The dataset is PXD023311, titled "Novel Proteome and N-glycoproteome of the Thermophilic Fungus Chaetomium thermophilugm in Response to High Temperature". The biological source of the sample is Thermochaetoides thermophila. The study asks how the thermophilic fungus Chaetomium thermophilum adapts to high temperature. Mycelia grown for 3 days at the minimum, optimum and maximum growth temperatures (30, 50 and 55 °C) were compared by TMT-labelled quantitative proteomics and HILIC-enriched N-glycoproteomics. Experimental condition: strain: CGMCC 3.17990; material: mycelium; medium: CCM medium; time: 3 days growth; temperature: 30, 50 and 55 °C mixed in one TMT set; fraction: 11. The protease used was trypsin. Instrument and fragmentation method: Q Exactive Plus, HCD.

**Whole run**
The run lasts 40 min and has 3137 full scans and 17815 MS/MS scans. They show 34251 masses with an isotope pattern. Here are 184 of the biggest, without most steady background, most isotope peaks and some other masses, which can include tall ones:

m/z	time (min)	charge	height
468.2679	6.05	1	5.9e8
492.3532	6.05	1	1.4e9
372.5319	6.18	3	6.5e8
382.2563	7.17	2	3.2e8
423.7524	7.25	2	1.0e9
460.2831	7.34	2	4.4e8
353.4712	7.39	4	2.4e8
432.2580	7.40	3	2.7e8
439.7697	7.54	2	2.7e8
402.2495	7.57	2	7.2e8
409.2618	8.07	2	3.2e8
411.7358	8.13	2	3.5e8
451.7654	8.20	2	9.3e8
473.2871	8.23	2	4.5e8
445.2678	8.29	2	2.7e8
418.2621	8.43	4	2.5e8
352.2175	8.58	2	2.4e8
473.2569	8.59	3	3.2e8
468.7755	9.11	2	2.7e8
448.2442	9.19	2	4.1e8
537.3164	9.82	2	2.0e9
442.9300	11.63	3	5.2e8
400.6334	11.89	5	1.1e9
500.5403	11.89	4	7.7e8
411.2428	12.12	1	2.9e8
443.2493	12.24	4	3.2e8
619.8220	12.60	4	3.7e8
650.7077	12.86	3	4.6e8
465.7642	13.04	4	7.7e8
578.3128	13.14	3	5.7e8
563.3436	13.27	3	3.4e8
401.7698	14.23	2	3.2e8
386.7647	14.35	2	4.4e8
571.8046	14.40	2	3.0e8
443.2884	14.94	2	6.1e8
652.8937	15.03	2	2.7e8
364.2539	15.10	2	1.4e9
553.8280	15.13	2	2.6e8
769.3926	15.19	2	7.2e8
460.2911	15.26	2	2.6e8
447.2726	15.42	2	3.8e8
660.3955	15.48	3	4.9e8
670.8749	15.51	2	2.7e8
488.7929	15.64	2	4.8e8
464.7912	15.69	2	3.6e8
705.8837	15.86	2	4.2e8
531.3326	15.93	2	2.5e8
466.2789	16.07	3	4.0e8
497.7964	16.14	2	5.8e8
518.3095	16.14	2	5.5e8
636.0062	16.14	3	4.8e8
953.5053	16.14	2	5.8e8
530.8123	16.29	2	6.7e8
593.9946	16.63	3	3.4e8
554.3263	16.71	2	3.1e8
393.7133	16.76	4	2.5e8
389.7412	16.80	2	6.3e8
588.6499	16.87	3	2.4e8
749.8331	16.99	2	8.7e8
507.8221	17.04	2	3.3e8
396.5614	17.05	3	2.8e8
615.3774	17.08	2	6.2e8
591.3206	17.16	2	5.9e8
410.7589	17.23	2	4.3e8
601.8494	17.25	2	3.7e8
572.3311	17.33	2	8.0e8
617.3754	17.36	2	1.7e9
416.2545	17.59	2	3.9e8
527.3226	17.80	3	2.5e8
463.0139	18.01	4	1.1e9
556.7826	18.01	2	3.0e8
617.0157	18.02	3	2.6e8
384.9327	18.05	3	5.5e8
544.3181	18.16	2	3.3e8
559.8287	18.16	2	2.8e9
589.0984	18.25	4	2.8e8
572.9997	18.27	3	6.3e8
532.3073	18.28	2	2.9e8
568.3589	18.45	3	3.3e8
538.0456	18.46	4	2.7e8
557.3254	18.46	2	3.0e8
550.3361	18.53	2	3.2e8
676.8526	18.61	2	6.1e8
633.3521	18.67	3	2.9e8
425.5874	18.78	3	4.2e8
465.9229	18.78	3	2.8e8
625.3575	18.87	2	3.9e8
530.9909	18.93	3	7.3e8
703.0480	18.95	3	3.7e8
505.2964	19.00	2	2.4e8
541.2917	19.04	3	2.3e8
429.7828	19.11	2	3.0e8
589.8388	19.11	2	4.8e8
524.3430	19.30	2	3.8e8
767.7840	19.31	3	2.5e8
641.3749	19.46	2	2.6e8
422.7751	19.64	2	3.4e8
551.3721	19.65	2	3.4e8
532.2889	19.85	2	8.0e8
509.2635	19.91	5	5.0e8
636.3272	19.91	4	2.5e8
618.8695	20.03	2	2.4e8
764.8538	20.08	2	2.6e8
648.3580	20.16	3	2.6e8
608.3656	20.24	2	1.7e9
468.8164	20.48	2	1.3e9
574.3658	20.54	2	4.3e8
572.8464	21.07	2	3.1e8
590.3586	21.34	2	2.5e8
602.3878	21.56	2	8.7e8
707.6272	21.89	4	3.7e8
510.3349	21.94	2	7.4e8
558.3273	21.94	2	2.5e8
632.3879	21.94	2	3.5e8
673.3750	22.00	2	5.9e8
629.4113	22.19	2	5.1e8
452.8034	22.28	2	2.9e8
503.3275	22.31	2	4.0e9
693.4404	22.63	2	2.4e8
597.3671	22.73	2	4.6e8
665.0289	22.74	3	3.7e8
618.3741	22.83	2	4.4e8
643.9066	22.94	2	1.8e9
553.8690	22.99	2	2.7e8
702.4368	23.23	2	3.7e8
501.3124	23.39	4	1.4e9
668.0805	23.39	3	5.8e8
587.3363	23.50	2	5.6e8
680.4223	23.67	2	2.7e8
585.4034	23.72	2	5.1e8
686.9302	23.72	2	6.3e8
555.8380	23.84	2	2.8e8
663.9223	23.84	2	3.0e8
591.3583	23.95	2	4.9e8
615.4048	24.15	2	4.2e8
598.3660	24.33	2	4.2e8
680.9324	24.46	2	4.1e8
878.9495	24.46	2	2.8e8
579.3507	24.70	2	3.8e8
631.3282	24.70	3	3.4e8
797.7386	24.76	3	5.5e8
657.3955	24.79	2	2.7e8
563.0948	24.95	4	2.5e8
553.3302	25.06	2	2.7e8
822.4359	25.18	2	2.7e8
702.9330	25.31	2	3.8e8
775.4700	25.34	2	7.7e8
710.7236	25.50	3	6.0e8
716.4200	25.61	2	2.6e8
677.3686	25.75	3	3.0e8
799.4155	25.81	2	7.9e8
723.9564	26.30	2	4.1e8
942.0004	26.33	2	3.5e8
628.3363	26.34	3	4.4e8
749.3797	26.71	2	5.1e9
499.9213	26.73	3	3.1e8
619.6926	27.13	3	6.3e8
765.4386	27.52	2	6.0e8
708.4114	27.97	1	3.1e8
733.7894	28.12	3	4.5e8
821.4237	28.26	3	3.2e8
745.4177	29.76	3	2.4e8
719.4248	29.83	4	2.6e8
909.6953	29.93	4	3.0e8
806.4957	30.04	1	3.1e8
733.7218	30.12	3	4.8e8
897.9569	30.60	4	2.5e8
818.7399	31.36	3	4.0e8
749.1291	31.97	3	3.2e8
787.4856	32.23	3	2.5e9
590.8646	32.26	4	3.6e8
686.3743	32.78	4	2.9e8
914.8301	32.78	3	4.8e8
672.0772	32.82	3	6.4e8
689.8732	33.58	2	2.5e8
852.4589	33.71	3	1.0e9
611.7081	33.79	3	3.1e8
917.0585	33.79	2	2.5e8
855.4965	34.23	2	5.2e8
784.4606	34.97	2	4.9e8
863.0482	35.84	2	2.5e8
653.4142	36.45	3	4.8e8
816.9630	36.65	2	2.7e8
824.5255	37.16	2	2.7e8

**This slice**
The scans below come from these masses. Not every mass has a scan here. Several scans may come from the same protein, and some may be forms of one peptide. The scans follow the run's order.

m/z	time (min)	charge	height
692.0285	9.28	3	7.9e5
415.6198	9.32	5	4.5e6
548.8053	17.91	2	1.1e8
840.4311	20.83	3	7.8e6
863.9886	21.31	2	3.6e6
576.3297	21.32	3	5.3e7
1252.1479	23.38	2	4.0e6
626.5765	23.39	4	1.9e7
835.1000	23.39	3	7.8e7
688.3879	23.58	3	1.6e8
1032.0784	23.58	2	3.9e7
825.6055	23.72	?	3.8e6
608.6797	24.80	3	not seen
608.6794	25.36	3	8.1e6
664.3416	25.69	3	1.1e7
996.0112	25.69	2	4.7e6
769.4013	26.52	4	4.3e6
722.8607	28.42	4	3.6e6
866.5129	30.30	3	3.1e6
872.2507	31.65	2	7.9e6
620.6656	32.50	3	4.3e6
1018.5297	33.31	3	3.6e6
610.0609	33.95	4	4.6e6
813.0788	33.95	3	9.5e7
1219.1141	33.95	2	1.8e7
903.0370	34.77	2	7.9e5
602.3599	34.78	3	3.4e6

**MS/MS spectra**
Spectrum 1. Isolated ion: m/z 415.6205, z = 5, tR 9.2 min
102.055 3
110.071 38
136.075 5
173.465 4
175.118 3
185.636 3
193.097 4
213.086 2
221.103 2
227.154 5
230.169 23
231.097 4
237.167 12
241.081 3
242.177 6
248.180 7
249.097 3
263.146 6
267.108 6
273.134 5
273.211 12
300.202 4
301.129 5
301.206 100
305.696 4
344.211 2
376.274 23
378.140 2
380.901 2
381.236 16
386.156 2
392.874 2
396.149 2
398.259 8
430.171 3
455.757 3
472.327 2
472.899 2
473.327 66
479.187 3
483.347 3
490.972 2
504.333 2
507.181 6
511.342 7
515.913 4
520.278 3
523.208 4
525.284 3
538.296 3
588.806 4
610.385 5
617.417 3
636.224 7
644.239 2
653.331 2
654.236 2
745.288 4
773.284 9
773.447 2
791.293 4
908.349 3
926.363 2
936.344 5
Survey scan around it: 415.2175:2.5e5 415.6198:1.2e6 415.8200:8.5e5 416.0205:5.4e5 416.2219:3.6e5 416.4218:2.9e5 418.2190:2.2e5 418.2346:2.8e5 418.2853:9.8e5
Best match: (tmt)-APIEEEHEHYHPK(tmt), probability 0.99
Protein: NADH-ubiquinone oxidoreductase-like protein (CTHT_0016630, G0S2B3, Chaetomium thermophilum)
Assignments: E immonium = 102.06, H immonium = 110.07, Y immonium = 136.08, intact tag = 230.17, y2^2+ = 237.17, int EH-H2O = 249.10, int EH = 267.11, int HY-CO = 273.13, a1 = 273.21, int HY = 301.13, b1 = 301.21, y3^2+ = 305.70, y1 = 376.27, int EEH-H2O = 378.14, y7^3+ = 392.87, int EEH = 396.15, b2 = 398.26, int EHY = 430.17, y5^2+ = 455.76, y2 = 473.33, a3 = 483.35, b3 = 511.34, y6^2+ = 520.28, y7^2+ = 588.81, y3 = 610.39, y8^2+ = 653.33, y4 = 773.45

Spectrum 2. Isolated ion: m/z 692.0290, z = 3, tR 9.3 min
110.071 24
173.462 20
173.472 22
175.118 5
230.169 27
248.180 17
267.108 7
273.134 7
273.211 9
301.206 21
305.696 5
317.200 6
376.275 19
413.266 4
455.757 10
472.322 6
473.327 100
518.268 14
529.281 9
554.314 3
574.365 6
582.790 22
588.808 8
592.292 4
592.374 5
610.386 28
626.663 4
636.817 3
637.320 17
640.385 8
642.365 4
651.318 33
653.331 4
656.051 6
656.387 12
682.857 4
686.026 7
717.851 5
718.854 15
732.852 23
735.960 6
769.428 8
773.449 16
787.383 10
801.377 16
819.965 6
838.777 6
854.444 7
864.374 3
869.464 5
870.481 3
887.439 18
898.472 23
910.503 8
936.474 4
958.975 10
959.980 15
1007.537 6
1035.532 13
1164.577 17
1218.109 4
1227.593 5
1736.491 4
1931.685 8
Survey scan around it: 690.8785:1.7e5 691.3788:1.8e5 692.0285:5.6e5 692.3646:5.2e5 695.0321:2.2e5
The same neutral mass as scan 1, at another charge and at about the same time. The peaks in common include scan 1's y1, y2, y3, y3^2+, y4, y5^2+, y7^2+ and y8^2+.
Best match: (tmt)-APIEEEHEHYHPK(tmt), probability 0.99
Protein: NADH-ubiquinone oxidoreductase-like protein (CTHT_0016630, G0S2B3, Chaetomium thermophilum)
Assignments: H immonium = 110.07, intact tag = 230.17, int EH = 267.11, a1 = 273.21, b1 = 301.21, y3^2+ = 305.70, y1 = 376.28, y5^2+ = 455.76, y2 = 473.33, b7^2+ = 518.27, b8^2+ = 582.79, y7^2+ = 588.81, y3-H2O = 592.37, y3 = 610.39, b4 = 640.39, b9^2+ = 651.32, y8^2+ = 653.33, p-H2O^3+ = 686.03, y9^2+ = 717.85, b10^2+ = 732.85, b5 = 769.43, y4 = 773.45, b11^2+ = 801.38, a6 = 870.48, y12^2+ = 887.44, b6 = 898.47, y5 = 910.50, a7 = 1007.54, b7 = 1035.53, b8 = 1164.58

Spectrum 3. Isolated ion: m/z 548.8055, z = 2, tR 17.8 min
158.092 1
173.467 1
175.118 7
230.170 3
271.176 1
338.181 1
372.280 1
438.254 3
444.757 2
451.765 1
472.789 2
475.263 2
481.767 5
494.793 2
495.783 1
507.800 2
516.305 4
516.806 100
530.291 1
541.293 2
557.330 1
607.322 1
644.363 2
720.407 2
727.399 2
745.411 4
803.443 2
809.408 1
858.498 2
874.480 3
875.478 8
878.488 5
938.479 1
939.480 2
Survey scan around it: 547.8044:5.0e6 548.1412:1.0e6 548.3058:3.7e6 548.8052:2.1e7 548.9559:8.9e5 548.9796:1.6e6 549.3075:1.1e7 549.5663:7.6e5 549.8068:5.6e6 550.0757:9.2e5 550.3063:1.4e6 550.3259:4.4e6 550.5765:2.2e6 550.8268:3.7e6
Best match: (tmt)-M(ox)LMSTLR, probability 0.90
Protein: Branched-chain-amino-acid aminotransferase (CTHT_0062930, G0SE93, Chaetomium thermophilum)
Assignments: y1-NH3 = 158.09, y1 = 175.12, intact tag = 230.17, y2-NH3 = 271.18, p-CH4SO^2+ = 516.81, b3-CH4SO = 557.33, y5 = 607.32, b4-CH4SO = 644.36, y6 = 720.41, b5-CH4SO = 745.41, b5 = 809.41, b6-CH4SO = 858.50

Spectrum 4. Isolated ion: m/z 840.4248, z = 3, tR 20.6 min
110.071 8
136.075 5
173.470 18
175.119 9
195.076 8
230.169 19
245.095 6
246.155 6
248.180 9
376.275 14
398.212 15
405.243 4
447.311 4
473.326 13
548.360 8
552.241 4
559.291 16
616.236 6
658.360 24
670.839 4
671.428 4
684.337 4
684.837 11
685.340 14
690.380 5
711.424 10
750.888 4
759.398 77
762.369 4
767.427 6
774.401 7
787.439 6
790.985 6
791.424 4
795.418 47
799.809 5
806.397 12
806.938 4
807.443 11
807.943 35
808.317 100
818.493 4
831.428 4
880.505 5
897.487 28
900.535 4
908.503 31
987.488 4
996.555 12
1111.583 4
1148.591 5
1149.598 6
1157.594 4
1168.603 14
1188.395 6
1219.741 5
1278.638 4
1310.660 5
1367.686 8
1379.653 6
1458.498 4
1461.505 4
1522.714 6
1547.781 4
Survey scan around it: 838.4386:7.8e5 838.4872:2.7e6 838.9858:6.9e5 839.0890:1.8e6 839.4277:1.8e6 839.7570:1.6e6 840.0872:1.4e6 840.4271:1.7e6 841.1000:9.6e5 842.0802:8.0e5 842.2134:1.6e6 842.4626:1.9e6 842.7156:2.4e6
Best match: (tmt)-DVDVHIPM(ox)AQGDVGEYTAK(tmt), probability 0.90
Protein: Branched-chain-amino-acid aminotransferase (CTHT_0062930, G0SE93, Chaetomium thermophilum)
Assignments: H immonium = 110.07, Y immonium = 136.08, intact tag = 230.17, y1 = 376.28, b5^2+ = 398.21, y2 = 447.31, y3 = 548.36, b3 = 559.29, int PM(ox)AQGD = 616.24, b4 = 658.36, y4 = 711.42, b12^2+ = 762.37, a5 = 767.43, y13-CH4SO^2+ = 774.40, b5 = 795.42, y13^2+ = 806.40, a6 = 880.51, y6 = 897.49, b6 = 908.50, y7 = 996.56, y8 = 1111.58, y9 = 1168.60, y13-CH4SO = 1547.78

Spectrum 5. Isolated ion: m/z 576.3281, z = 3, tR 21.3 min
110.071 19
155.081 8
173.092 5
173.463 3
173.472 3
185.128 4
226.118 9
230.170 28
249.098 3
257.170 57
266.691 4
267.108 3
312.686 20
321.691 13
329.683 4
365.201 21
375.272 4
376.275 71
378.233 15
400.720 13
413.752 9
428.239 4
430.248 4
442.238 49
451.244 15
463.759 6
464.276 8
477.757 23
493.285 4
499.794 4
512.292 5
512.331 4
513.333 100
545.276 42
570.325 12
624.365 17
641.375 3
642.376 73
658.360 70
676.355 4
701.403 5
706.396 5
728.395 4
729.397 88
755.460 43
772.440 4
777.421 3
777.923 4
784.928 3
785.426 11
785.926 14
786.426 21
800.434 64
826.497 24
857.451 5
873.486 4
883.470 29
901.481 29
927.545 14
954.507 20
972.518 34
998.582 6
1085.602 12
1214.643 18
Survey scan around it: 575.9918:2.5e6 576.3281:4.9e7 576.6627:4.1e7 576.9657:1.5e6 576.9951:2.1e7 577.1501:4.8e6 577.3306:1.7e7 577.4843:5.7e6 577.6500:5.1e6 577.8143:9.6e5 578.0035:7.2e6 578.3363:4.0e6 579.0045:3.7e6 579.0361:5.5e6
Best match: (tmt)-AEDLAATALEHK(tmt), probability 0.99
Protein: Branched-chain-amino-acid aminotransferase (CTHT_0062930, G0SE93, Chaetomium thermophilum)
Assignments: H immonium = 110.07, int AT-H2O = 155.08, int AT = 173.09, int LA = 185.13, intact tag = 230.17, int EH-H2O = 249.10, y2^2+ = 257.17, int EH = 267.11, y3-H2O^2+ = 312.69, y3^2+ = 321.69, y1 = 376.28, y4^2+ = 378.23, y5^2+ = 413.75, b2 = 430.25, y6^2+ = 464.28, y7^2+ = 499.79, y2 = 513.33, b3 = 545.28, p-H2O^3+ = 570.33, y3-H2O = 624.37, y3 = 642.38, b4 = 658.36, b11^2+ = 676.36, a5 = 701.40, b5 = 729.40, y4 = 755.46, a6 = 772.44, b6 = 800.43, y5 = 826.50, a7 = 873.49, b7-H2O = 883.47, b7 = 901.48, y6 = 927.55, b8-H2O = 954.51, b8 = 972.52, y7 = 998.58, b9 = 1085.60, b10 = 1214.64

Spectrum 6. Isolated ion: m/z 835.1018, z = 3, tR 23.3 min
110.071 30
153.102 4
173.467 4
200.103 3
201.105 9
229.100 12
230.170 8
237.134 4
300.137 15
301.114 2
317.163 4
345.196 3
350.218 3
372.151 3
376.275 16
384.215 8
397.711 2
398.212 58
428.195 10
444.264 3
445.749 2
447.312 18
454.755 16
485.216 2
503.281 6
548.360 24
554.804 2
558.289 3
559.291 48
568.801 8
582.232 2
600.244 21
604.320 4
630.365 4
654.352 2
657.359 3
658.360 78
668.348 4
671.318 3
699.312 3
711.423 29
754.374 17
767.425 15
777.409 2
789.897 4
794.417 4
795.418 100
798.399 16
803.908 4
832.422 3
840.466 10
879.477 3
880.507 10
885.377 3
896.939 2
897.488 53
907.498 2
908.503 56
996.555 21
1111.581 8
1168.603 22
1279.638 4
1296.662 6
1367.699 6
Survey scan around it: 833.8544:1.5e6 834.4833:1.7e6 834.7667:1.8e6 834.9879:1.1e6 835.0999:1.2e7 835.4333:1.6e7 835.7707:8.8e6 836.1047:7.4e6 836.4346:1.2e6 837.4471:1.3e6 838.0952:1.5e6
Compared with scan 4, the neutral mass is about 15.97 Da lighter. The peaks in common include that scan's y1, y2, y3, y4, y6, y7, y8 and y9. Shifted by that mass, divided by the ion's charge: scan 4's b12^2+ to 754.37, y13^2+ to 798.40.
Best match: (tmt)-DVDVHIPMAQGDVGEYTAK(tmt), probability 0.99
Protein: Branched-chain-amino-acid aminotransferase (CTHT_0062930, G0SE93, Chaetomium thermophilum)
Assignments: H immonium = 110.07, int AQ = 200.10, int PM-CO = 201.11, int PM = 229.10, intact tag = 230.17, int VH = 237.13, int PMA = 300.14, int QGD = 301.11, b1 = 345.20, int VHI = 350.22, int AQGD = 372.15, y1 = 376.28, b5^2+ = 398.21, int PMAQ = 428.20, b2 = 444.26, b6-H2O^2+ = 445.75, y2 = 447.31, b6^2+ = 454.76, int PMAQG = 485.22, b7^2+ = 503.28, y3 = 548.36, b3 = 559.29, b8^2+ = 568.80, int PMAQGD = 600.24, b9^2+ = 604.32, a4 = 630.37, b4 = 658.36, b10^2+ = 668.35, y4 = 711.42, b12^2+ = 754.37, a5 = 767.43, b5-H2O = 777.41, b5 = 795.42, y13^2+ = 798.40, b13^2+ = 803.91, b14^2+ = 832.42, y5 = 840.47, y6-H2O = 879.48, a6 = 880.51, b15^2+ = 896.94, y6 = 897.49, b6 = 908.50, y7 = 996.56, y8 = 1111.58, y9 = 1168.60, y10-NH3 = 1279.64, y10 = 1296.66, y11 = 1367.70

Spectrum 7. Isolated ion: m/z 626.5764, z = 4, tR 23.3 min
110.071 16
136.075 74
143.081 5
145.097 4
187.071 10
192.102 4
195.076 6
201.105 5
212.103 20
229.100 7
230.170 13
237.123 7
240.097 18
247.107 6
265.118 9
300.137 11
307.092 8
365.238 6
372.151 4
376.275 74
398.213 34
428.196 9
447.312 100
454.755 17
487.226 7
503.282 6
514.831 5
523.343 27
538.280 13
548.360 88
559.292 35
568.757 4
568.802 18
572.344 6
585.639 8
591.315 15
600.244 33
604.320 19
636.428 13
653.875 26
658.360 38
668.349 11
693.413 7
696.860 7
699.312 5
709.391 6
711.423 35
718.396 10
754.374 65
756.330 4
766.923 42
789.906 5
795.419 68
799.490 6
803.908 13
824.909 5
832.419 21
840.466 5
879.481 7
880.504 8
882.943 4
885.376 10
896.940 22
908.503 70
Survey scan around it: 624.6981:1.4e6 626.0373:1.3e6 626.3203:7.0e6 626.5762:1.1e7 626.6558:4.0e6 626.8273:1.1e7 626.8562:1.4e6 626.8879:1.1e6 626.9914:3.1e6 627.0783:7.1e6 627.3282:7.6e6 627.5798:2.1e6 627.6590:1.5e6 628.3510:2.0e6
Same neutral mass as scan 6, in a different charge state and at about the same time. Shared peaks include scan 6's b13^2+, b14^2+, b15^2+, y1, y2, y3, y4 and y5.
Best match: (tmt)-DVDVHIPMAQGDVGEYTAK(tmt), probability 0.99
Protein: Branched-chain-amino-acid aminotransferase (CTHT_0062930, G0SE93, Chaetomium thermophilum)
Assignments: H immonium = 110.07, Y immonium = 136.08, int GE = 187.07, int PM-CO = 201.11, int PM = 229.10, intact tag = 230.17, int YT-CO = 237.12, int YT-H2O = 247.11, int YT = 265.12, int PMA = 300.14, int AQGD = 372.15, y1 = 376.28, b5^2+ = 398.21, int PMAQ = 428.20, y2 = 447.31, b6^2+ = 454.76, b7^2+ = 503.28, y3 = 548.36, b3 = 559.29, b8^2+ = 568.80, int PMAQGD = 600.24, b9^2+ = 604.32, b4 = 658.36, b10^2+ = 668.35, y4-H2O = 693.41, b11^2+ = 696.86, y4 = 711.42, b12^2+ = 754.37, b5 = 795.42, b13^2+ = 803.91, b14^2+ = 832.42, y5 = 840.47, y6-H2O = 879.48, a6 = 880.50, b15^2+ = 896.94, b6 = 908.50

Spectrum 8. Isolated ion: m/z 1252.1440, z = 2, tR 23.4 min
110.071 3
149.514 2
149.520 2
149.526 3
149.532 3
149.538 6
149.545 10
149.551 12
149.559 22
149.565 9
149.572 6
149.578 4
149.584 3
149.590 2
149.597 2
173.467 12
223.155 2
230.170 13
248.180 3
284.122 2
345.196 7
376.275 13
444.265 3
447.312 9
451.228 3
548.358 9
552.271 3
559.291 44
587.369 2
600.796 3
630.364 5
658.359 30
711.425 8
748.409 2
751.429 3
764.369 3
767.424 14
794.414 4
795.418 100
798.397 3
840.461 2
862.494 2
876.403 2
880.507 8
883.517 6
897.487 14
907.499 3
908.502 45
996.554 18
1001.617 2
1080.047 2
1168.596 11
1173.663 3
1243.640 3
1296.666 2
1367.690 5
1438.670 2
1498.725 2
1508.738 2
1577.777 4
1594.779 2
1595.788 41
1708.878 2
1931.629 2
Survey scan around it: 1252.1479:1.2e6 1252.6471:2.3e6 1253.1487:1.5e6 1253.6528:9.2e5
Same neutral mass as scan 7, in a different charge state and at about the same time. The peaks in common include scan 7's b4, b5, b6, y1, y2, y3, y4 and y5.
Best match: (tmt)-DVDVHIPMAQGDVGEYTAK(tmt), probability 0.99
Protein: Branched-chain-amino-acid aminotransferase (CTHT_0062930, G0SE93, Chaetomium thermophilum)
Assignments: H immonium = 110.07, intact tag = 230.17, b1 = 345.20, y1 = 376.28, b2 = 444.27, y2 = 447.31, int VDVH = 451.23, y3 = 548.36, b3 = 559.29, a4 = 630.36, b4 = 658.36, y4 = 711.43, a5 = 767.42, b5 = 795.42, y13^2+ = 798.40, y5 = 840.46, a6 = 880.51, y6 = 897.49, b6 = 908.50, y7 = 996.55, y18^2+ = 1080.05, y9 = 1168.60, p-NH3^2+ = 1243.64, y10 = 1296.67, y11 = 1367.69, y12 = 1498.73, y13-H2O = 1577.78, y13 = 1595.79, y14 = 1708.88

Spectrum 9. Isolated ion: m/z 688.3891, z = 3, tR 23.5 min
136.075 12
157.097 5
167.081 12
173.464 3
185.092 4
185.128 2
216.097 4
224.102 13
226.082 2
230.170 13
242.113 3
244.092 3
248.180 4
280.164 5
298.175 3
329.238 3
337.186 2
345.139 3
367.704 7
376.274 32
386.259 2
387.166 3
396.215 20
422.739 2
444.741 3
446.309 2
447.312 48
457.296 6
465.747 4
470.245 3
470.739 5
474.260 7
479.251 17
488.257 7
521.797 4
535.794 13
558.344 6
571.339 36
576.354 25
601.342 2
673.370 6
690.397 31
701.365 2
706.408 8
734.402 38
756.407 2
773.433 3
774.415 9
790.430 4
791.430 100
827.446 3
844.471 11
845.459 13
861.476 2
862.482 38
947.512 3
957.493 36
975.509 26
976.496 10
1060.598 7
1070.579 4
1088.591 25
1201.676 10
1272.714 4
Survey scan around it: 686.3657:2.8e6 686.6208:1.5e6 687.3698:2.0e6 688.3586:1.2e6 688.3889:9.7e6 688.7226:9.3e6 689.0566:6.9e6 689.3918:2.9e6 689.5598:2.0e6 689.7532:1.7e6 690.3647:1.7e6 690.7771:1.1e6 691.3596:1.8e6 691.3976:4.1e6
Best match: (tmt)-VGANYGPSLLATNEAK(tmt), probability 0.99
Protein: Branched-chain-amino-acid aminotransferase (CTHT_0062930, G0SE93, Chaetomium thermophilum)
Assignments: Y immonium = 136.08, int PS-CO = 157.10, int PS-H2O = 167.08, int PS = 185.09, int LA = 185.13, int TN = 216.10, int GPS-H2O = 224.10, int NE-H2O = 226.08, intact tag = 230.17, int GPS = 242.11, int NE = 244.09, y3-NH3^2+ = 280.16, int PSL = 298.18, b1 = 329.24, y4-NH3^2+ = 337.19, int TNE = 345.14, y1 = 376.27, b2 = 386.26, y6-H2O^2+ = 422.74, y2 = 447.31, b3 = 457.30, y3-H2O = 558.34, b4 = 571.34, y3 = 576.35, y4-NH3 = 673.37, y4 = 690.40, a5 = 706.41, b5 = 734.40, y5-H2O = 773.43, y5-NH3 = 774.42, b6 = 791.43, y6-H2O = 844.47, y6-NH3 = 845.46, y6 = 862.48, a8 = 947.51, b8-H2O = 957.49, b8 = 975.51, a9 = 1060.60, b9-H2O = 1070.58, b9 = 1088.59, b10 = 1201.68, b11 = 1272.71

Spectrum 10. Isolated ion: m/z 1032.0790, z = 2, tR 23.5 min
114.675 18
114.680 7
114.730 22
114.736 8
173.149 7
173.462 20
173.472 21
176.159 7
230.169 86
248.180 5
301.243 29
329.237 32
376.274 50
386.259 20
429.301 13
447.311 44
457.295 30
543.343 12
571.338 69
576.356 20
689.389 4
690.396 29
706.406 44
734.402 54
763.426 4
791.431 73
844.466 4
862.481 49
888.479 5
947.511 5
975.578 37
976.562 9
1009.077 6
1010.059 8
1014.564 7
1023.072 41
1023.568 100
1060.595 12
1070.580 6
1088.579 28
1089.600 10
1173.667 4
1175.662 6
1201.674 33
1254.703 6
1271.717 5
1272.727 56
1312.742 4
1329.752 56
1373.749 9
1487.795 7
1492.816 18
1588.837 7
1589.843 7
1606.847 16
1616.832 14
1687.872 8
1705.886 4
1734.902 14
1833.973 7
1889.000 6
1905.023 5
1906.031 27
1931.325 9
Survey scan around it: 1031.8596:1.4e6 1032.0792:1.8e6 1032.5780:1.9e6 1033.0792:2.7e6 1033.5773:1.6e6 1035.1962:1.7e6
Same neutral mass as scan 9, in a different charge state and at about the same time. The peaks in common include that scan's b9, b10, b11, y1, y2, y3, y4 and y6.
Best match: (tmt)-VGANYGPSLLATNEAK(tmt), probability 0.99
Protein: Branched-chain-amino-acid aminotransferase (CTHT_0062930, G0SE93, Chaetomium thermophilum)
Assignments: intact tag = 230.17, a1 = 301.24, b1 = 329.24, y1 = 376.27, b2 = 386.26, a3 = 429.30, y2 = 447.31, b3 = 457.30, a4 = 543.34, b4 = 571.34, y3 = 576.36, y4 = 690.40, a5 = 706.41, b5 = 734.40, a6 = 763.43, b6 = 791.43, y6-H2O = 844.47, y6 = 862.48, b7 = 888.48, y7 = 975.58, p-H2O^2+ = 1023.07, p-NH3^2+ = 1023.57, a9 = 1060.60, b9-H2O = 1070.58, b9 = 1088.58, y9 = 1175.66, b10 = 1201.67, b11-H2O = 1254.70, b11 = 1272.73, y11-NH3 = 1312.74, y11 = 1329.75, b12 = 1373.75, b13 = 1487.80, y12 = 1492.82, y13-H2O = 1588.84, y13-NH3 = 1589.84, y13 = 1606.85, b14 = 1616.83, b15 = 1687.87, y15 = 1734.90

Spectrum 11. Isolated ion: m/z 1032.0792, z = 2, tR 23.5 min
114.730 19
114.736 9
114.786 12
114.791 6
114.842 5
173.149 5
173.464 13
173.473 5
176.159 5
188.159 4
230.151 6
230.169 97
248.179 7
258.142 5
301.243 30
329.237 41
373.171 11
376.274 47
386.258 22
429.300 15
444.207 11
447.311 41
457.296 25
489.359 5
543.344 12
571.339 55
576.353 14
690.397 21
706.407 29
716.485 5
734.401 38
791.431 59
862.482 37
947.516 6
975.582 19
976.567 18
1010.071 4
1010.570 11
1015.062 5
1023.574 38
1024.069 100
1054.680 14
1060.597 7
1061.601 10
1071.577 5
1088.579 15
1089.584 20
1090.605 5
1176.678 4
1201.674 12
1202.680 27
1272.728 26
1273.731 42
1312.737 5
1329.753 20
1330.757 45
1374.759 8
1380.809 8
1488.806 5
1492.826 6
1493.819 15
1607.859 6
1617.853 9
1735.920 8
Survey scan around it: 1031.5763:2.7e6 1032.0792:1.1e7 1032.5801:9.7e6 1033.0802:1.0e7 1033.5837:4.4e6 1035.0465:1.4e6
The same precursor as scan 10 and at about the same time. The peaks in common include scan 10's b10, y1, y2, y3, y4, y6, y11 and y12.
Best match: (tmt)-VGANYGPSLLATNEAK(tmt), probability 0.99
Protein: Branched-chain-amino-acid aminotransferase (CTHT_0062930, G0SE93, Chaetomium thermophilum)
Assignments: intact tag = 230.17, a1 = 301.24, b1 = 329.24, y1 = 376.27, b2 = 386.26, a3 = 429.30, y2 = 447.31, b3 = 457.30, a4 = 543.34, b4 = 571.34, y3 = 576.35, y4 = 690.40, a5 = 706.41, b5 = 734.40, y6 = 862.48, p-NH3^2+ = 1023.57, b10 = 1201.67, y11-NH3 = 1312.74, y11 = 1329.75, y12 = 1492.83

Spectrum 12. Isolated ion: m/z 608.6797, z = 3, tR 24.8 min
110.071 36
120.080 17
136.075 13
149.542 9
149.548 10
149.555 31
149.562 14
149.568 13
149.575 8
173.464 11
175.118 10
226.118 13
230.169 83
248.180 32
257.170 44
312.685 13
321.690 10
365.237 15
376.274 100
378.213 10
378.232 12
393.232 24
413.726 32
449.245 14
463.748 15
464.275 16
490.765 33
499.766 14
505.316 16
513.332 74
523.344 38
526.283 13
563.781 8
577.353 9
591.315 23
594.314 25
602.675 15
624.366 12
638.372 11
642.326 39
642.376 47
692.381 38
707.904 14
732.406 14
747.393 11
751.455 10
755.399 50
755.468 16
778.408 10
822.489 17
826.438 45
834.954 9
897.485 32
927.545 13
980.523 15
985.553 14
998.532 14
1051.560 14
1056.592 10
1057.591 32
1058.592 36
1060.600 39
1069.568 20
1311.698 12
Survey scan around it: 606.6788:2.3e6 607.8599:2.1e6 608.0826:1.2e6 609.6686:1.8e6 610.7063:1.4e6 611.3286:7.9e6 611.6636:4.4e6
Compared with scan 5, this peptide measures about 97.05 Da heavier. Shared peaks include that scan's y1, y2, y2^2+, y3, y3^2+, y4^2+, y6 and y6^2+. Moved by the same mass: scan 5's b3 to 642.33 (b4 here), b6 to 897.49 (b7 here), b7 to 998.53 (b8 here), b8 to 1069.57 (b9 here), b10 to 1311.70 (b11 here).
Best match: (tmt)-PAEDLAATALEHK(tmt), probability 0.99
Protein: Branched-chain-amino-acid aminotransferase (CTHT_0062930, G0SE93, Chaetomium thermophilum)
Assignments: H immonium = 110.07, intact tag = 230.17, y2^2+ = 257.17, y3-H2O^2+ = 312.69, y3^2+ = 321.69, y1 = 376.27, y4^2+ = 378.23, y6^2+ = 464.28, y2 = 513.33, p-H2O^3+ = 602.68, y3-H2O = 624.37, b4 = 642.33, y3 = 642.38, b7 = 897.49, y6 = 927.55, b8-H2O = 980.52, b8 = 998.53, b9-H2O = 1051.56, b9 = 1069.57, b11 = 1311.70

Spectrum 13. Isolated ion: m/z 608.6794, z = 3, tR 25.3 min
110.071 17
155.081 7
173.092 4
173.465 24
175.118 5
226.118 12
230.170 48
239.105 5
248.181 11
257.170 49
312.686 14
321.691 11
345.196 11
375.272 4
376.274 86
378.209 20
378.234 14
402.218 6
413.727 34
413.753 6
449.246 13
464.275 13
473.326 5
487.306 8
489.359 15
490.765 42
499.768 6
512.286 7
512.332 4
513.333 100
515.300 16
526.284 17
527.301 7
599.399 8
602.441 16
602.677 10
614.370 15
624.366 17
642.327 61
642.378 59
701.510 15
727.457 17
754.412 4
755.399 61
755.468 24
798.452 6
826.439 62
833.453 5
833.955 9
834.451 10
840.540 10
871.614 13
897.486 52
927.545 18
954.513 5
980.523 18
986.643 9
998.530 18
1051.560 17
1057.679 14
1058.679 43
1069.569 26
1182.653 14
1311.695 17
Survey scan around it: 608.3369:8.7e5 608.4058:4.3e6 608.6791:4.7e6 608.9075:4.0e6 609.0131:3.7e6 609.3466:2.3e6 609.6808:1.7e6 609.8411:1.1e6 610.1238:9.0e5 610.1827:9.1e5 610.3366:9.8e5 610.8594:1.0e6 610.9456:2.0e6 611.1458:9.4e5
The same precursor as scan 12. The peaks in common include that scan's y1, y2, y2^2+, y3, y3^2+, y4^2+, y6 and y6^2+.
Best match: (tmt)-PAEDLAATALEHK(tmt), probability 0.99
Protein: Branched-chain-amino-acid aminotransferase (CTHT_0062930, G0SE93, Chaetomium thermophilum)
Assignments: H immonium = 110.07, int AT-H2O = 155.08, int AT = 173.09, intact tag = 230.17, y2^2+ = 257.17, y3-H2O^2+ = 312.69, y3^2+ = 321.69, y1 = 376.27, y4^2+ = 378.23, y5^2+ = 413.75, y6^2+ = 464.28, y2 = 513.33, b3 = 527.30, p-H2O^3+ = 602.68, y3-H2O = 624.37, b4 = 642.33, y3 = 642.38, b7 = 897.49, y6 = 927.55, b8-H2O = 980.52, b8 = 998.53, b9-H2O = 1051.56, b9 = 1069.57, b10 = 1182.65, b11 = 1311.70

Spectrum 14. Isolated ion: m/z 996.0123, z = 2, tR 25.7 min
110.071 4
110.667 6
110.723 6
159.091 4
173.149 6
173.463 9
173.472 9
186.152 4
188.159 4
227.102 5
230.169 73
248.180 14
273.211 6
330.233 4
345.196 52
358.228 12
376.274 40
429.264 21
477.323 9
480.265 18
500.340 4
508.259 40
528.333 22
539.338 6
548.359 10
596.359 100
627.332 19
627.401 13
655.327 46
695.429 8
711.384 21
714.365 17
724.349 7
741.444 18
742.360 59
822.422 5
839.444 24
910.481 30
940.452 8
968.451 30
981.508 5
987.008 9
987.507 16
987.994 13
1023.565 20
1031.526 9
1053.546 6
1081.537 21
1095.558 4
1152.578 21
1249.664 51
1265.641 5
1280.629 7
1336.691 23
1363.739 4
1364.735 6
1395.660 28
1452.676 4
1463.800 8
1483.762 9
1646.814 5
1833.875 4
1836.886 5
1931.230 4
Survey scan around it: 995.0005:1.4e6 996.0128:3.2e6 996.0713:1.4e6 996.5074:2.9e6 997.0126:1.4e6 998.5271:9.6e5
Best match: (tmt)-DYFSPELAQDGYK(tmt), probability 0.99
Protein: CCR4-Not complex 3'-5'-exoribonuclease subunit Ccr4 (CTHT_0068500, G0SH31, Chaetomium thermophilum)
Assignments: int PE = 227.10, intact tag = 230.17, b1 = 345.20, y1 = 376.27, a2 = 480.27, b2 = 508.26, y2 = 539.34, y3 = 596.36, a3 = 627.33, b3 = 655.33, y4 = 711.38, a4 = 714.37, b4-H2O = 724.35, b4 = 742.36, y5-NH3 = 822.42, y5 = 839.44, y6 = 910.48, b6 = 968.45, p-H2O^2+ = 987.01, p-H2O^2+ isotope = 987.51, y7 = 1023.57, a7 = 1053.55, b7 = 1081.54, b8 = 1152.58, y9 = 1249.66, b9 = 1280.63, y10 = 1336.69, b10 = 1395.66, b11 = 1452.68, y11 = 1483.76, y12 = 1646.81

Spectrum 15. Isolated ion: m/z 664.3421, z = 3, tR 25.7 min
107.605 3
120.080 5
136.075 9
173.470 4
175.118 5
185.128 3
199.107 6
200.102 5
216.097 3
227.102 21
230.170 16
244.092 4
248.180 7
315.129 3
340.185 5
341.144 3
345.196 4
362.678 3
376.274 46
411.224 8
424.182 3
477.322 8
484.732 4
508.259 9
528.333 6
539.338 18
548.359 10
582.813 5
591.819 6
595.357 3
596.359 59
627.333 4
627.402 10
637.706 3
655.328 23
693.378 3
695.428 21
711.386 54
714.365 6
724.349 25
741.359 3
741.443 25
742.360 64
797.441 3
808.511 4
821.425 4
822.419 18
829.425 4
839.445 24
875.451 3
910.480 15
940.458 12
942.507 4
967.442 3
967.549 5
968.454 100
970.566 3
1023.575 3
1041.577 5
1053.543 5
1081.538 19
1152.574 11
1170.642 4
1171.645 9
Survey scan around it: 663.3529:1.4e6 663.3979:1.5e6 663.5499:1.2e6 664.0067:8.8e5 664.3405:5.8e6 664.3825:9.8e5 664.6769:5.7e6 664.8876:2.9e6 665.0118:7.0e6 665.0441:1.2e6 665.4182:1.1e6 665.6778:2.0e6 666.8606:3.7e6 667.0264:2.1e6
Same neutral mass as scan 14, in a different charge state and at about the same time. Recurring here: that scan's b7, b8, y1, y2, y3, y4, y5 and y6.
Best match: (tmt)-DYFSPELAQDGYK(tmt), probability 0.99
Protein: CCR4-Not complex 3'-5'-exoribonuclease subunit Ccr4 (CTHT_0068500, G0SH31, Chaetomium thermophilum)
Assignments: F immonium = 120.08, Y immonium = 136.08, int LA = 185.13, int PE-CO = 199.11, int AQ = 200.10, int QD-CO = 216.10, int PE = 227.10, intact tag = 230.17, int QD = 244.09, int AQD = 315.13, int PEL = 340.19, b1 = 345.20, y1 = 376.27, y5-H2O^2+ = 411.22, b2 = 508.26, y2 = 539.34, y3 = 596.36, a3 = 627.33, b3 = 655.33, y4-H2O = 693.38, y4 = 711.39, a4 = 714.37, b4-H2O = 724.35, b4 = 742.36, y5-H2O = 821.43, y5-NH3 = 822.42, y5 = 839.45, y6 = 910.48, a6 = 940.46, b6 = 968.45, a7 = 1053.54, b7 = 1081.54, b8 = 1152.57

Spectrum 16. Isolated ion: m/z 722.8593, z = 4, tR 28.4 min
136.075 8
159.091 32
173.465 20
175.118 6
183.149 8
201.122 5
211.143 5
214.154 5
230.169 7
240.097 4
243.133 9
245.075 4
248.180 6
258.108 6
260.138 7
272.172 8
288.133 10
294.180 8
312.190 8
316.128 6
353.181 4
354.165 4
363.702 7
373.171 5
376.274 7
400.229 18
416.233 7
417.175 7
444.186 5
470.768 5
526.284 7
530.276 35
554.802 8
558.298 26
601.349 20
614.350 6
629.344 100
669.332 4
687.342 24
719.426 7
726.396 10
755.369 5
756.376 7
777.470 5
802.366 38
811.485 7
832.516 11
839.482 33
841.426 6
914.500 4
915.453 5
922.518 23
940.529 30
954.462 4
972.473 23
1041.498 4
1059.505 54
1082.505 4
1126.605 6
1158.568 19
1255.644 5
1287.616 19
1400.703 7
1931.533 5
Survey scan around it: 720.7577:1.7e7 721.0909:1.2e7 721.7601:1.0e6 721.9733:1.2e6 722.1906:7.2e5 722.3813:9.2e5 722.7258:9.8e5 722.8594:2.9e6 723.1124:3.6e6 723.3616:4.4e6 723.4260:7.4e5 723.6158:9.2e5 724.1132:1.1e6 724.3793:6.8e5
Best match: no reliable match

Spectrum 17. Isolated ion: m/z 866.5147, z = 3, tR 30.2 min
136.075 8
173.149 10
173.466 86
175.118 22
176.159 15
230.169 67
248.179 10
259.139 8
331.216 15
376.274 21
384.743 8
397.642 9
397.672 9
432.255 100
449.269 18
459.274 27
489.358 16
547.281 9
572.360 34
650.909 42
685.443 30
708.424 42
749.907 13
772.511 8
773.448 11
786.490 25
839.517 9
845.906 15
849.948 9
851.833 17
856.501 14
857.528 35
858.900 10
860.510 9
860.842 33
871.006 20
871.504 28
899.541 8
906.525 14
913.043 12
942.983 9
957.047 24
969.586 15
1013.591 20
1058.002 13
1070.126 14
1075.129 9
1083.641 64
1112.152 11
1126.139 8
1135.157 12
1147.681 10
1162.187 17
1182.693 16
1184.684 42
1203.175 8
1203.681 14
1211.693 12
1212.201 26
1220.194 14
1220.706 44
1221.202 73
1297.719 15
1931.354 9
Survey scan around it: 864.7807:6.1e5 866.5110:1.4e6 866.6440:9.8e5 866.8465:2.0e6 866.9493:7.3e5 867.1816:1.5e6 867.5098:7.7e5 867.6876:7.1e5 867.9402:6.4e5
Best match: (tmt)-TQLITAPLDD(cam)K(tmt)LILDGVTR, probability 0.55
Protein: Branched-chain-amino-acid aminotransferase (CTHT_0062930, G0SE93, Chaetomium thermophilum), if the peptide is right
Assignments: y1 = 175.12, intact tag = 230.17, y2-NH3 = 259.14, b1 = 331.22, y4 = 432.26, b2 = 459.27, y5 = 547.28, b3 = 572.36, b4 = 685.44, y10^2+ = 708.42, y7 = 773.45, b5 = 786.49, b6-H2O = 839.52, b11^2+ = 856.50, b6 = 857.53, p-H2O^3+ = 860.51, p-NH3^3+ = 860.84, y13^2+ = 871.01, y13^2+ isotope = 871.50, y14^2+ = 906.53, b12^2+ = 913.04, y15^2+ = 957.05, b13^2+ = 969.59, y16^2+ = 1013.59, y17^2+ = 1070.13, b15-NH3^2+ = 1075.13, b15^2+ = 1083.64, b16^2+ = 1112.15, b9 = 1182.69, b18^2+ = 1212.20

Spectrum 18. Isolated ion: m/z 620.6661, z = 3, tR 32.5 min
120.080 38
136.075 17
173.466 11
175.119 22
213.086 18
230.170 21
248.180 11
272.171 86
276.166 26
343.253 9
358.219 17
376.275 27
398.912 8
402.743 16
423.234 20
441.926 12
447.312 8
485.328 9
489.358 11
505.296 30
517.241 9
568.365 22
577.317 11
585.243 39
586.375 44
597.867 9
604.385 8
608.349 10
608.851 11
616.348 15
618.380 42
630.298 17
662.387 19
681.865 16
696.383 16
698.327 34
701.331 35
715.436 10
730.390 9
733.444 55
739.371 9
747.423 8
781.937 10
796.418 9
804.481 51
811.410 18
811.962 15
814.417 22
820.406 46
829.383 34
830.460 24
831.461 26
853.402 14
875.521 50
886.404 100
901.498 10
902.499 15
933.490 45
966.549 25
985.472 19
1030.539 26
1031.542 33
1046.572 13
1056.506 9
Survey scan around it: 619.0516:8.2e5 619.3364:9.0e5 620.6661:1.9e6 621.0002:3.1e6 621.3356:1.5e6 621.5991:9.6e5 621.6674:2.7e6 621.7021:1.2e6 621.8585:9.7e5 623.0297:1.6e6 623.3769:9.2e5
Best match: (tmt)-LAATFAAVGGAYDFTR, probability 0.99
Protein: NADH-ubiquinone oxidoreductase-like protein (CTHT_0016630, G0S2B3, Chaetomium thermophilum)
Assignments: F immonium = 120.08, Y immonium = 136.08, y1 = 175.12, intact tag = 230.17, y2 = 276.17, b1 = 343.25, y3 = 423.23, b3 = 485.33, b4-H2O = 568.37, b4 = 586.38, b5-H2O = 715.44, b5 = 733.44, b6 = 804.48, y7 = 829.38, b7 = 875.52, y8 = 886.40, y9 = 985.47, y10 = 1056.51

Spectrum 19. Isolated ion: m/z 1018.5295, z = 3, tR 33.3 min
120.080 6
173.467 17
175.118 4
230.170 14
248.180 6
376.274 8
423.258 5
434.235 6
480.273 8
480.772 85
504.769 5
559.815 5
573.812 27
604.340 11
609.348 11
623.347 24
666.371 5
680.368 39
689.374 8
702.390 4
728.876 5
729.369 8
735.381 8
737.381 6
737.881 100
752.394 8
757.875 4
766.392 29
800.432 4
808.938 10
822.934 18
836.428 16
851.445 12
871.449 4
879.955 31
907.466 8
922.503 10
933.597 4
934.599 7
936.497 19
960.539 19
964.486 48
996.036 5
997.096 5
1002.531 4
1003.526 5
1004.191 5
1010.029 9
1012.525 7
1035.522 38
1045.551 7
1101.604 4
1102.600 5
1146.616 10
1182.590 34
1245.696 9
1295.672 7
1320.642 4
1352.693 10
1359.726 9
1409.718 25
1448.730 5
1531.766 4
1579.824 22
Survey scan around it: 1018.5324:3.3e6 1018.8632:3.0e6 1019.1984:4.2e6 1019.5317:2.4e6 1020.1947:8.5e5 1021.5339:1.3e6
Best match: (tmt)-EK(tmt)EDWVNN(deam)GIGGLFAGATMGLTTGR, probability 0.95
Protein: NADH-ubiquinone oxidoreductase-like protein (CTHT_0016630, G0S2B3, Chaetomium thermophilum)
Assignments: F immonium = 120.08, y1 = 175.12, intact tag = 230.17, b3^2+ = 423.26, y4 = 434.24, b4^2+ = 480.77, b5^2+ = 573.81, y6 = 604.34, b6^2+ = 623.35, b7^2+ = 680.37, b8-H2O^2+ = 728.88, b8-NH3^2+ = 729.37, y7 = 735.38, b8^2+ = 737.88, b9-NH3^2+ = 757.88, b9^2+ = 766.39, b10^2+ = 822.93, y8 = 836.43, b11^2+ = 851.45, b12-NH3^2+ = 871.45, b12^2+ = 879.96, y9 = 907.47, b13^2+ = 936.50, b4 = 960.54, y10 = 964.49, b14^2+ = 1010.03, p-H2O^3+ = 1012.53, y11 = 1035.52, b15^2+ = 1045.55, b5 = 1146.62, y12 = 1182.59, b6 = 1245.70, y13 = 1295.67, y14 = 1352.69, b7 = 1359.73, y15 = 1409.72, b9 = 1531.77, y17 = 1579.82

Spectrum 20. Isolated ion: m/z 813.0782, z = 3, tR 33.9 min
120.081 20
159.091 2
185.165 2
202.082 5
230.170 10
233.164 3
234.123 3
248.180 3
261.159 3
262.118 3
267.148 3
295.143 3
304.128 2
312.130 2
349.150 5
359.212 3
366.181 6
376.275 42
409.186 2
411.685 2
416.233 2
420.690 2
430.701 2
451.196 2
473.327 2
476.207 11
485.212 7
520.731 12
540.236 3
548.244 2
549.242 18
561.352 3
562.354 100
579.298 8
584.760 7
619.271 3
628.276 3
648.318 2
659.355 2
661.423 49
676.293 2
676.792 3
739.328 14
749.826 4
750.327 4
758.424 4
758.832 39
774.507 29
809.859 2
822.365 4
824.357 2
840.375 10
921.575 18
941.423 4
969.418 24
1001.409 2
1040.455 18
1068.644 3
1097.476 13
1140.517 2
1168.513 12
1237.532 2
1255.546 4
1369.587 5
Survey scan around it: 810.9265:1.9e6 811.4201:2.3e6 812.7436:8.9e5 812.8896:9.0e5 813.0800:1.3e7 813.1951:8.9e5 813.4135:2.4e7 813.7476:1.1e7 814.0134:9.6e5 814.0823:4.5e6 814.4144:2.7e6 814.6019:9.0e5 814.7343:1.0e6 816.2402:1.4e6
Best match: (tmt)-EGYC(cam)TEAGASNFFLVWK(tmt), probability 0.99
Protein: Branched-chain-amino-acid aminotransferase (CTHT_0062930, G0SE93, Chaetomium thermophilum)
Assignments: F immonium = 120.08, W immonium = 159.09, int SN = 202.08, intact tag = 230.17, int FL-CO = 233.16, int NF-CO = 234.12, int FL = 261.16, int NF = 262.12, int FF-CO = 267.15, int FF = 295.14, int SNF = 349.15, b1 = 359.21, y1 = 376.28, int NFF = 409.19, b2 = 416.23, y2 = 562.35, b3 = 579.30, y3 = 661.42, b4 = 739.33, y4 = 774.51, b5-H2O = 822.37, b5 = 840.38, y5 = 921.58, a6 = 941.42, b6 = 969.42, b7 = 1040.46, y6 = 1068.64, b8 = 1097.48, a9 = 1140.52, b9 = 1168.51, b10-H2O = 1237.53, b10 = 1255.55, b11 = 1369.59

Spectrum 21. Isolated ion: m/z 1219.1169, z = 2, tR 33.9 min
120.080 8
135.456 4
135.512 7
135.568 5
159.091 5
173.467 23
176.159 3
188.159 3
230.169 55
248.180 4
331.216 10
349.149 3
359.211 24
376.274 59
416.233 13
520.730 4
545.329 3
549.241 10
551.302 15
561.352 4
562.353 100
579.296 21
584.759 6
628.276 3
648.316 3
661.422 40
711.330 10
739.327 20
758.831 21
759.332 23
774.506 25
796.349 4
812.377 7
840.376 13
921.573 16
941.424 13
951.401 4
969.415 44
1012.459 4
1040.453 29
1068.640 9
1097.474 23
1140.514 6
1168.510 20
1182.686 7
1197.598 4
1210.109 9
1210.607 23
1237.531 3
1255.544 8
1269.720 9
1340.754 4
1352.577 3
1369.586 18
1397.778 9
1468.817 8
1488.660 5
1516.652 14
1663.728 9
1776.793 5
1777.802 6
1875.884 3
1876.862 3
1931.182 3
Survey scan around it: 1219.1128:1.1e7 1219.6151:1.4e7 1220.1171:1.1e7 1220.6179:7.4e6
Same neutral mass as scan 20, at another charge and at about the same time. Shared peaks include that scan's b10, b11, y1, y2, y3, y4, y5 and y6.
Best match: (tmt)-EGYC(cam)TEAGASNFFLVWK(tmt), probability 0.99
Protein: Branched-chain-amino-acid aminotransferase (CTHT_0062930, G0SE93, Chaetomium thermophilum)
Assignments: F immonium = 120.08, W immonium = 159.09, intact tag = 230.17, a1 = 331.22, int SNF = 349.15, b1 = 359.21, y1 = 376.27, b2 = 416.23, y2-NH3 = 545.33, a3 = 551.30, y2 = 562.35, b3 = 579.30, y3 = 661.42, a4 = 711.33, b4 = 739.33, y4 = 774.51, a5 = 812.38, b5 = 840.38, y5 = 921.57, a6 = 941.42, b6-H2O = 951.40, b6 = 969.42, a7 = 1012.46, b7 = 1040.45, y6 = 1068.64, b8 = 1097.47, a9 = 1140.51, b9 = 1168.51, y7 = 1182.69, p-H2O^2+ = 1210.11, p-NH3^2+ = 1210.61, b10-H2O = 1237.53, b10 = 1255.54, y8 = 1269.72, y9 = 1340.75, b11 = 1369.59, y10 = 1397.78, y11 = 1468.82, a12 = 1488.66, b12 = 1516.65, b13 = 1663.73, b14 = 1776.79, b14 isotope = 1777.80, b15 = 1875.88

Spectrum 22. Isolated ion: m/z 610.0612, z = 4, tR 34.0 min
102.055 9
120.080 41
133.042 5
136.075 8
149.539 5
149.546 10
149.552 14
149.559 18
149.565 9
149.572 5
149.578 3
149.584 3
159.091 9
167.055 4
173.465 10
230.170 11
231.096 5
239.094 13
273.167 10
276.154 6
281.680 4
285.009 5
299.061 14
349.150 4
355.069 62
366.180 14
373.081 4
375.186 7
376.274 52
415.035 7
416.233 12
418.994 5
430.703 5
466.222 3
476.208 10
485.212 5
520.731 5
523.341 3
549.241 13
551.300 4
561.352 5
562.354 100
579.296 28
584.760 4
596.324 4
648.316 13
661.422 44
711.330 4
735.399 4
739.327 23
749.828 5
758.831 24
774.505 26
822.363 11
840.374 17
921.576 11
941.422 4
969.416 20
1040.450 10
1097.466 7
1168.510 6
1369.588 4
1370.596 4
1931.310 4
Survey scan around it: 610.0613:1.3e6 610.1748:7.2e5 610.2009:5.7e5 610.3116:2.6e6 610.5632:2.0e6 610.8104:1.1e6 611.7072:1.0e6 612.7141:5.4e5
Same neutral mass as scan 20, in a different charge state and at about the same time. Shared peaks include scan 20's b8, b9, b11, y1, y2, y3, y4 and y5.
Best match: (tmt)-EGYC(cam)TEAGASNFFLVWK(tmt), probability 0.99
Protein: Branched-chain-amino-acid aminotransferase (CTHT_0062930, G0SE93, Chaetomium thermophilum)
Assignments: E immonium = 102.06, F immonium = 120.08, C(cam) immonium = 133.04, Y immonium = 136.08, W immonium = 159.09, intact tag = 230.17, int TE = 231.10, y2-NH3^2+ = 273.17, y2^2+ = 281.68, int SNF = 349.15, y1 = 376.27, b2 = 416.23, a3 = 551.30, y2 = 562.35, b3 = 579.30, y3 = 661.42, a4 = 711.33, b4 = 739.33, y4 = 774.51, b5-H2O = 822.36, b5 = 840.37, y5 = 921.58, a6 = 941.42, b6 = 969.42, b7 = 1040.45, b8 = 1097.47, b9 = 1168.51, b11 = 1369.59, b11 isotope = 1370.60

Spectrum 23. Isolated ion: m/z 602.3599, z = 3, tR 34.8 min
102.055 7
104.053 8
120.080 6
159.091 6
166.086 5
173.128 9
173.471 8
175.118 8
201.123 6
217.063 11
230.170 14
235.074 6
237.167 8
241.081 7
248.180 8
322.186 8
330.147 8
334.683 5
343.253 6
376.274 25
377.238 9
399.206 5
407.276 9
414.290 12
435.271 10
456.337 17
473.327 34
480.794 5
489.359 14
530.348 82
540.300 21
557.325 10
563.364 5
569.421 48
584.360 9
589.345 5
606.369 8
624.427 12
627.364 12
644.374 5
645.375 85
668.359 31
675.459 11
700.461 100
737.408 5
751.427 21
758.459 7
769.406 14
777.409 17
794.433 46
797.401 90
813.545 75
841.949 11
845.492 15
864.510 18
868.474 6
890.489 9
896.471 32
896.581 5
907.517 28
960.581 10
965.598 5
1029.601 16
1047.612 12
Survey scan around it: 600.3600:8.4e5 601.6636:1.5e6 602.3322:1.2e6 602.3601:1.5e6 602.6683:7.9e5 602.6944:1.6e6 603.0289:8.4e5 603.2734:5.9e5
Best match: (tmt)-LIIMLM(ox)SIDGPK(tmt), probability 0.99
Protein: Branched-chain-amino-acid aminotransferase (CTHT_0062930, G0SE93, Chaetomium thermophilum)
Assignments: M immonium = 104.05, int SI-CO = 173.13, int SI = 201.12, int M(ox)S-H2O = 217.06, intact tag = 230.17, int M(ox)S = 235.07, y2^2+ = 237.17, b1 = 343.25, y1 = 376.27, b2 = 456.34, y2 = 473.33, y3 = 530.35, b3 = 569.42, y4-H2O = 627.36, y4 = 645.38, b4 = 700.46, y5 = 758.46, b5 = 813.55, y6 = 845.49, b6-CH4SO = 896.58, b6 = 960.58, b7-H2O = 1029.60, b7 = 1047.61

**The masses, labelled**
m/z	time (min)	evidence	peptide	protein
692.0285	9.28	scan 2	(tmt)-APIEEEHEHYHPK(tmt)	NADH-ubiquinone oxidoreductase-like protein (G0S2B3)
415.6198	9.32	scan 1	(tmt)-APIEEEHEHYHPK(tmt)	NADH-ubiquinone oxidoreductase-like protein (G0S2B3)
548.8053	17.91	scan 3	(tmt)-M(ox)LMSTLR	Branched-chain-amino-acid aminotransferase (G0SE93)
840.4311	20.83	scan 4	(tmt)-DVDVHIPM(ox)AQGDVGEYTAK(tmt)	Branched-chain-amino-acid aminotransferase (G0SE93)
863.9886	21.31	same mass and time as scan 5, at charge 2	(tmt)-AEDLAATALEHK(tmt)	Branched-chain-amino-acid aminotransferase (G0SE93)
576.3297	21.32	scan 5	(tmt)-AEDLAATALEHK(tmt)	Branched-chain-amino-acid aminotransferase (G0SE93)
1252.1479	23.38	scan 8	(tmt)-DVDVHIPMAQGDVGEYTAK(tmt)	Branched-chain-amino-acid aminotransferase (G0SE93)
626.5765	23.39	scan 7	(tmt)-DVDVHIPMAQGDVGEYTAK(tmt)	Branched-chain-amino-acid aminotransferase (G0SE93)
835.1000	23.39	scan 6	(tmt)-DVDVHIPMAQGDVGEYTAK(tmt)	Branched-chain-amino-acid aminotransferase (G0SE93)
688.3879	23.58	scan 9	(tmt)-VGANYGPSLLATNEAK(tmt)	Branched-chain-amino-acid aminotransferase (G0SE93)
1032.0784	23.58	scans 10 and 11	(tmt)-VGANYGPSLLATNEAK(tmt)	Branched-chain-amino-acid aminotransferase (G0SE93)
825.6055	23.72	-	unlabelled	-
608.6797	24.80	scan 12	(tmt)-PAEDLAATALEHK(tmt)	Branched-chain-amino-acid aminotransferase (G0SE93)
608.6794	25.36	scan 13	(tmt)-PAEDLAATALEHK(tmt)	Branched-chain-amino-acid aminotransferase (G0SE93)
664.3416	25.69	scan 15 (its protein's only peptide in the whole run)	(tmt)-DYFSPELAQDGYK(tmt)	CCR4-Not complex 3'-5'-exoribonuclease subunit Ccr4 (G0SH31) (rests on one peptide)
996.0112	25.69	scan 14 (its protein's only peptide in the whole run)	(tmt)-DYFSPELAQDGYK(tmt)	CCR4-Not complex 3'-5'-exoribonuclease subunit Ccr4 (G0SH31) (rests on one peptide)
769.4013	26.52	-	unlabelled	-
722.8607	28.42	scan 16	unlabelled	-
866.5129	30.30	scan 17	(tmt)-TQLITAPLDD(cam)K(tmt)LILDGVTR (uncertain)	Branched-chain-amino-acid aminotransferase (G0SE93), if the peptide is right
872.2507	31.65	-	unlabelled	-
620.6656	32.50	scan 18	(tmt)-LAATFAAVGGAYDFTR	NADH-ubiquinone oxidoreductase-like protein (G0S2B3)
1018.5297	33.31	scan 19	(tmt)-EK(tmt)EDWVNN(deam)GIGGLFAGATMGLTTGR	NADH-ubiquinone oxidoreductase-like protein (G0S2B3)
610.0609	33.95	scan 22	(tmt)-EGYC(cam)TEAGASNFFLVWK(tmt)	Branched-chain-amino-acid aminotransferase (G0SE93)
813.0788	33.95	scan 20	(tmt)-EGYC(cam)TEAGASNFFLVWK(tmt)	Branched-chain-amino-acid aminotransferase (G0SE93)
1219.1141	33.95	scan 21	(tmt)-EGYC(cam)TEAGASNFFLVWK(tmt)	Branched-chain-amino-acid aminotransferase (G0SE93)
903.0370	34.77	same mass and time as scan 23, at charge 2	(tmt)-LIIMLM(ox)SIDGPK(tmt)	Branched-chain-amino-acid aminotransferase (G0SE93)
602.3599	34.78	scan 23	(tmt)-LIIMLM(ox)SIDGPK(tmt)	Branched-chain-amino-acid aminotransferase (G0SE93)

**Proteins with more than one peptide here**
- Scans 1, 2, 18 and 19: 3 peptides of NADH-ubiquinone oxidoreductase-like protein (CTHT_0016630, G0S2B3, Chaetomium thermophilum). These scans cover residues 2-14, 58-73 and 81-105 of its 199 residues.
- Scans 3, 4, 5, 6, 7, 8, 9, 10, 11, 12, 13, 20, 21, 22 and 23: 7 peptides of Branched-chain-amino-acid aminotransferase (CTHT_0062930, G0SE93, Chaetomium thermophilum). These scans cover residues 7-19, 141-147, 161-172, 245-260, 274-290 and 372-390 of its 415 residues. Scan 17 may belong here too.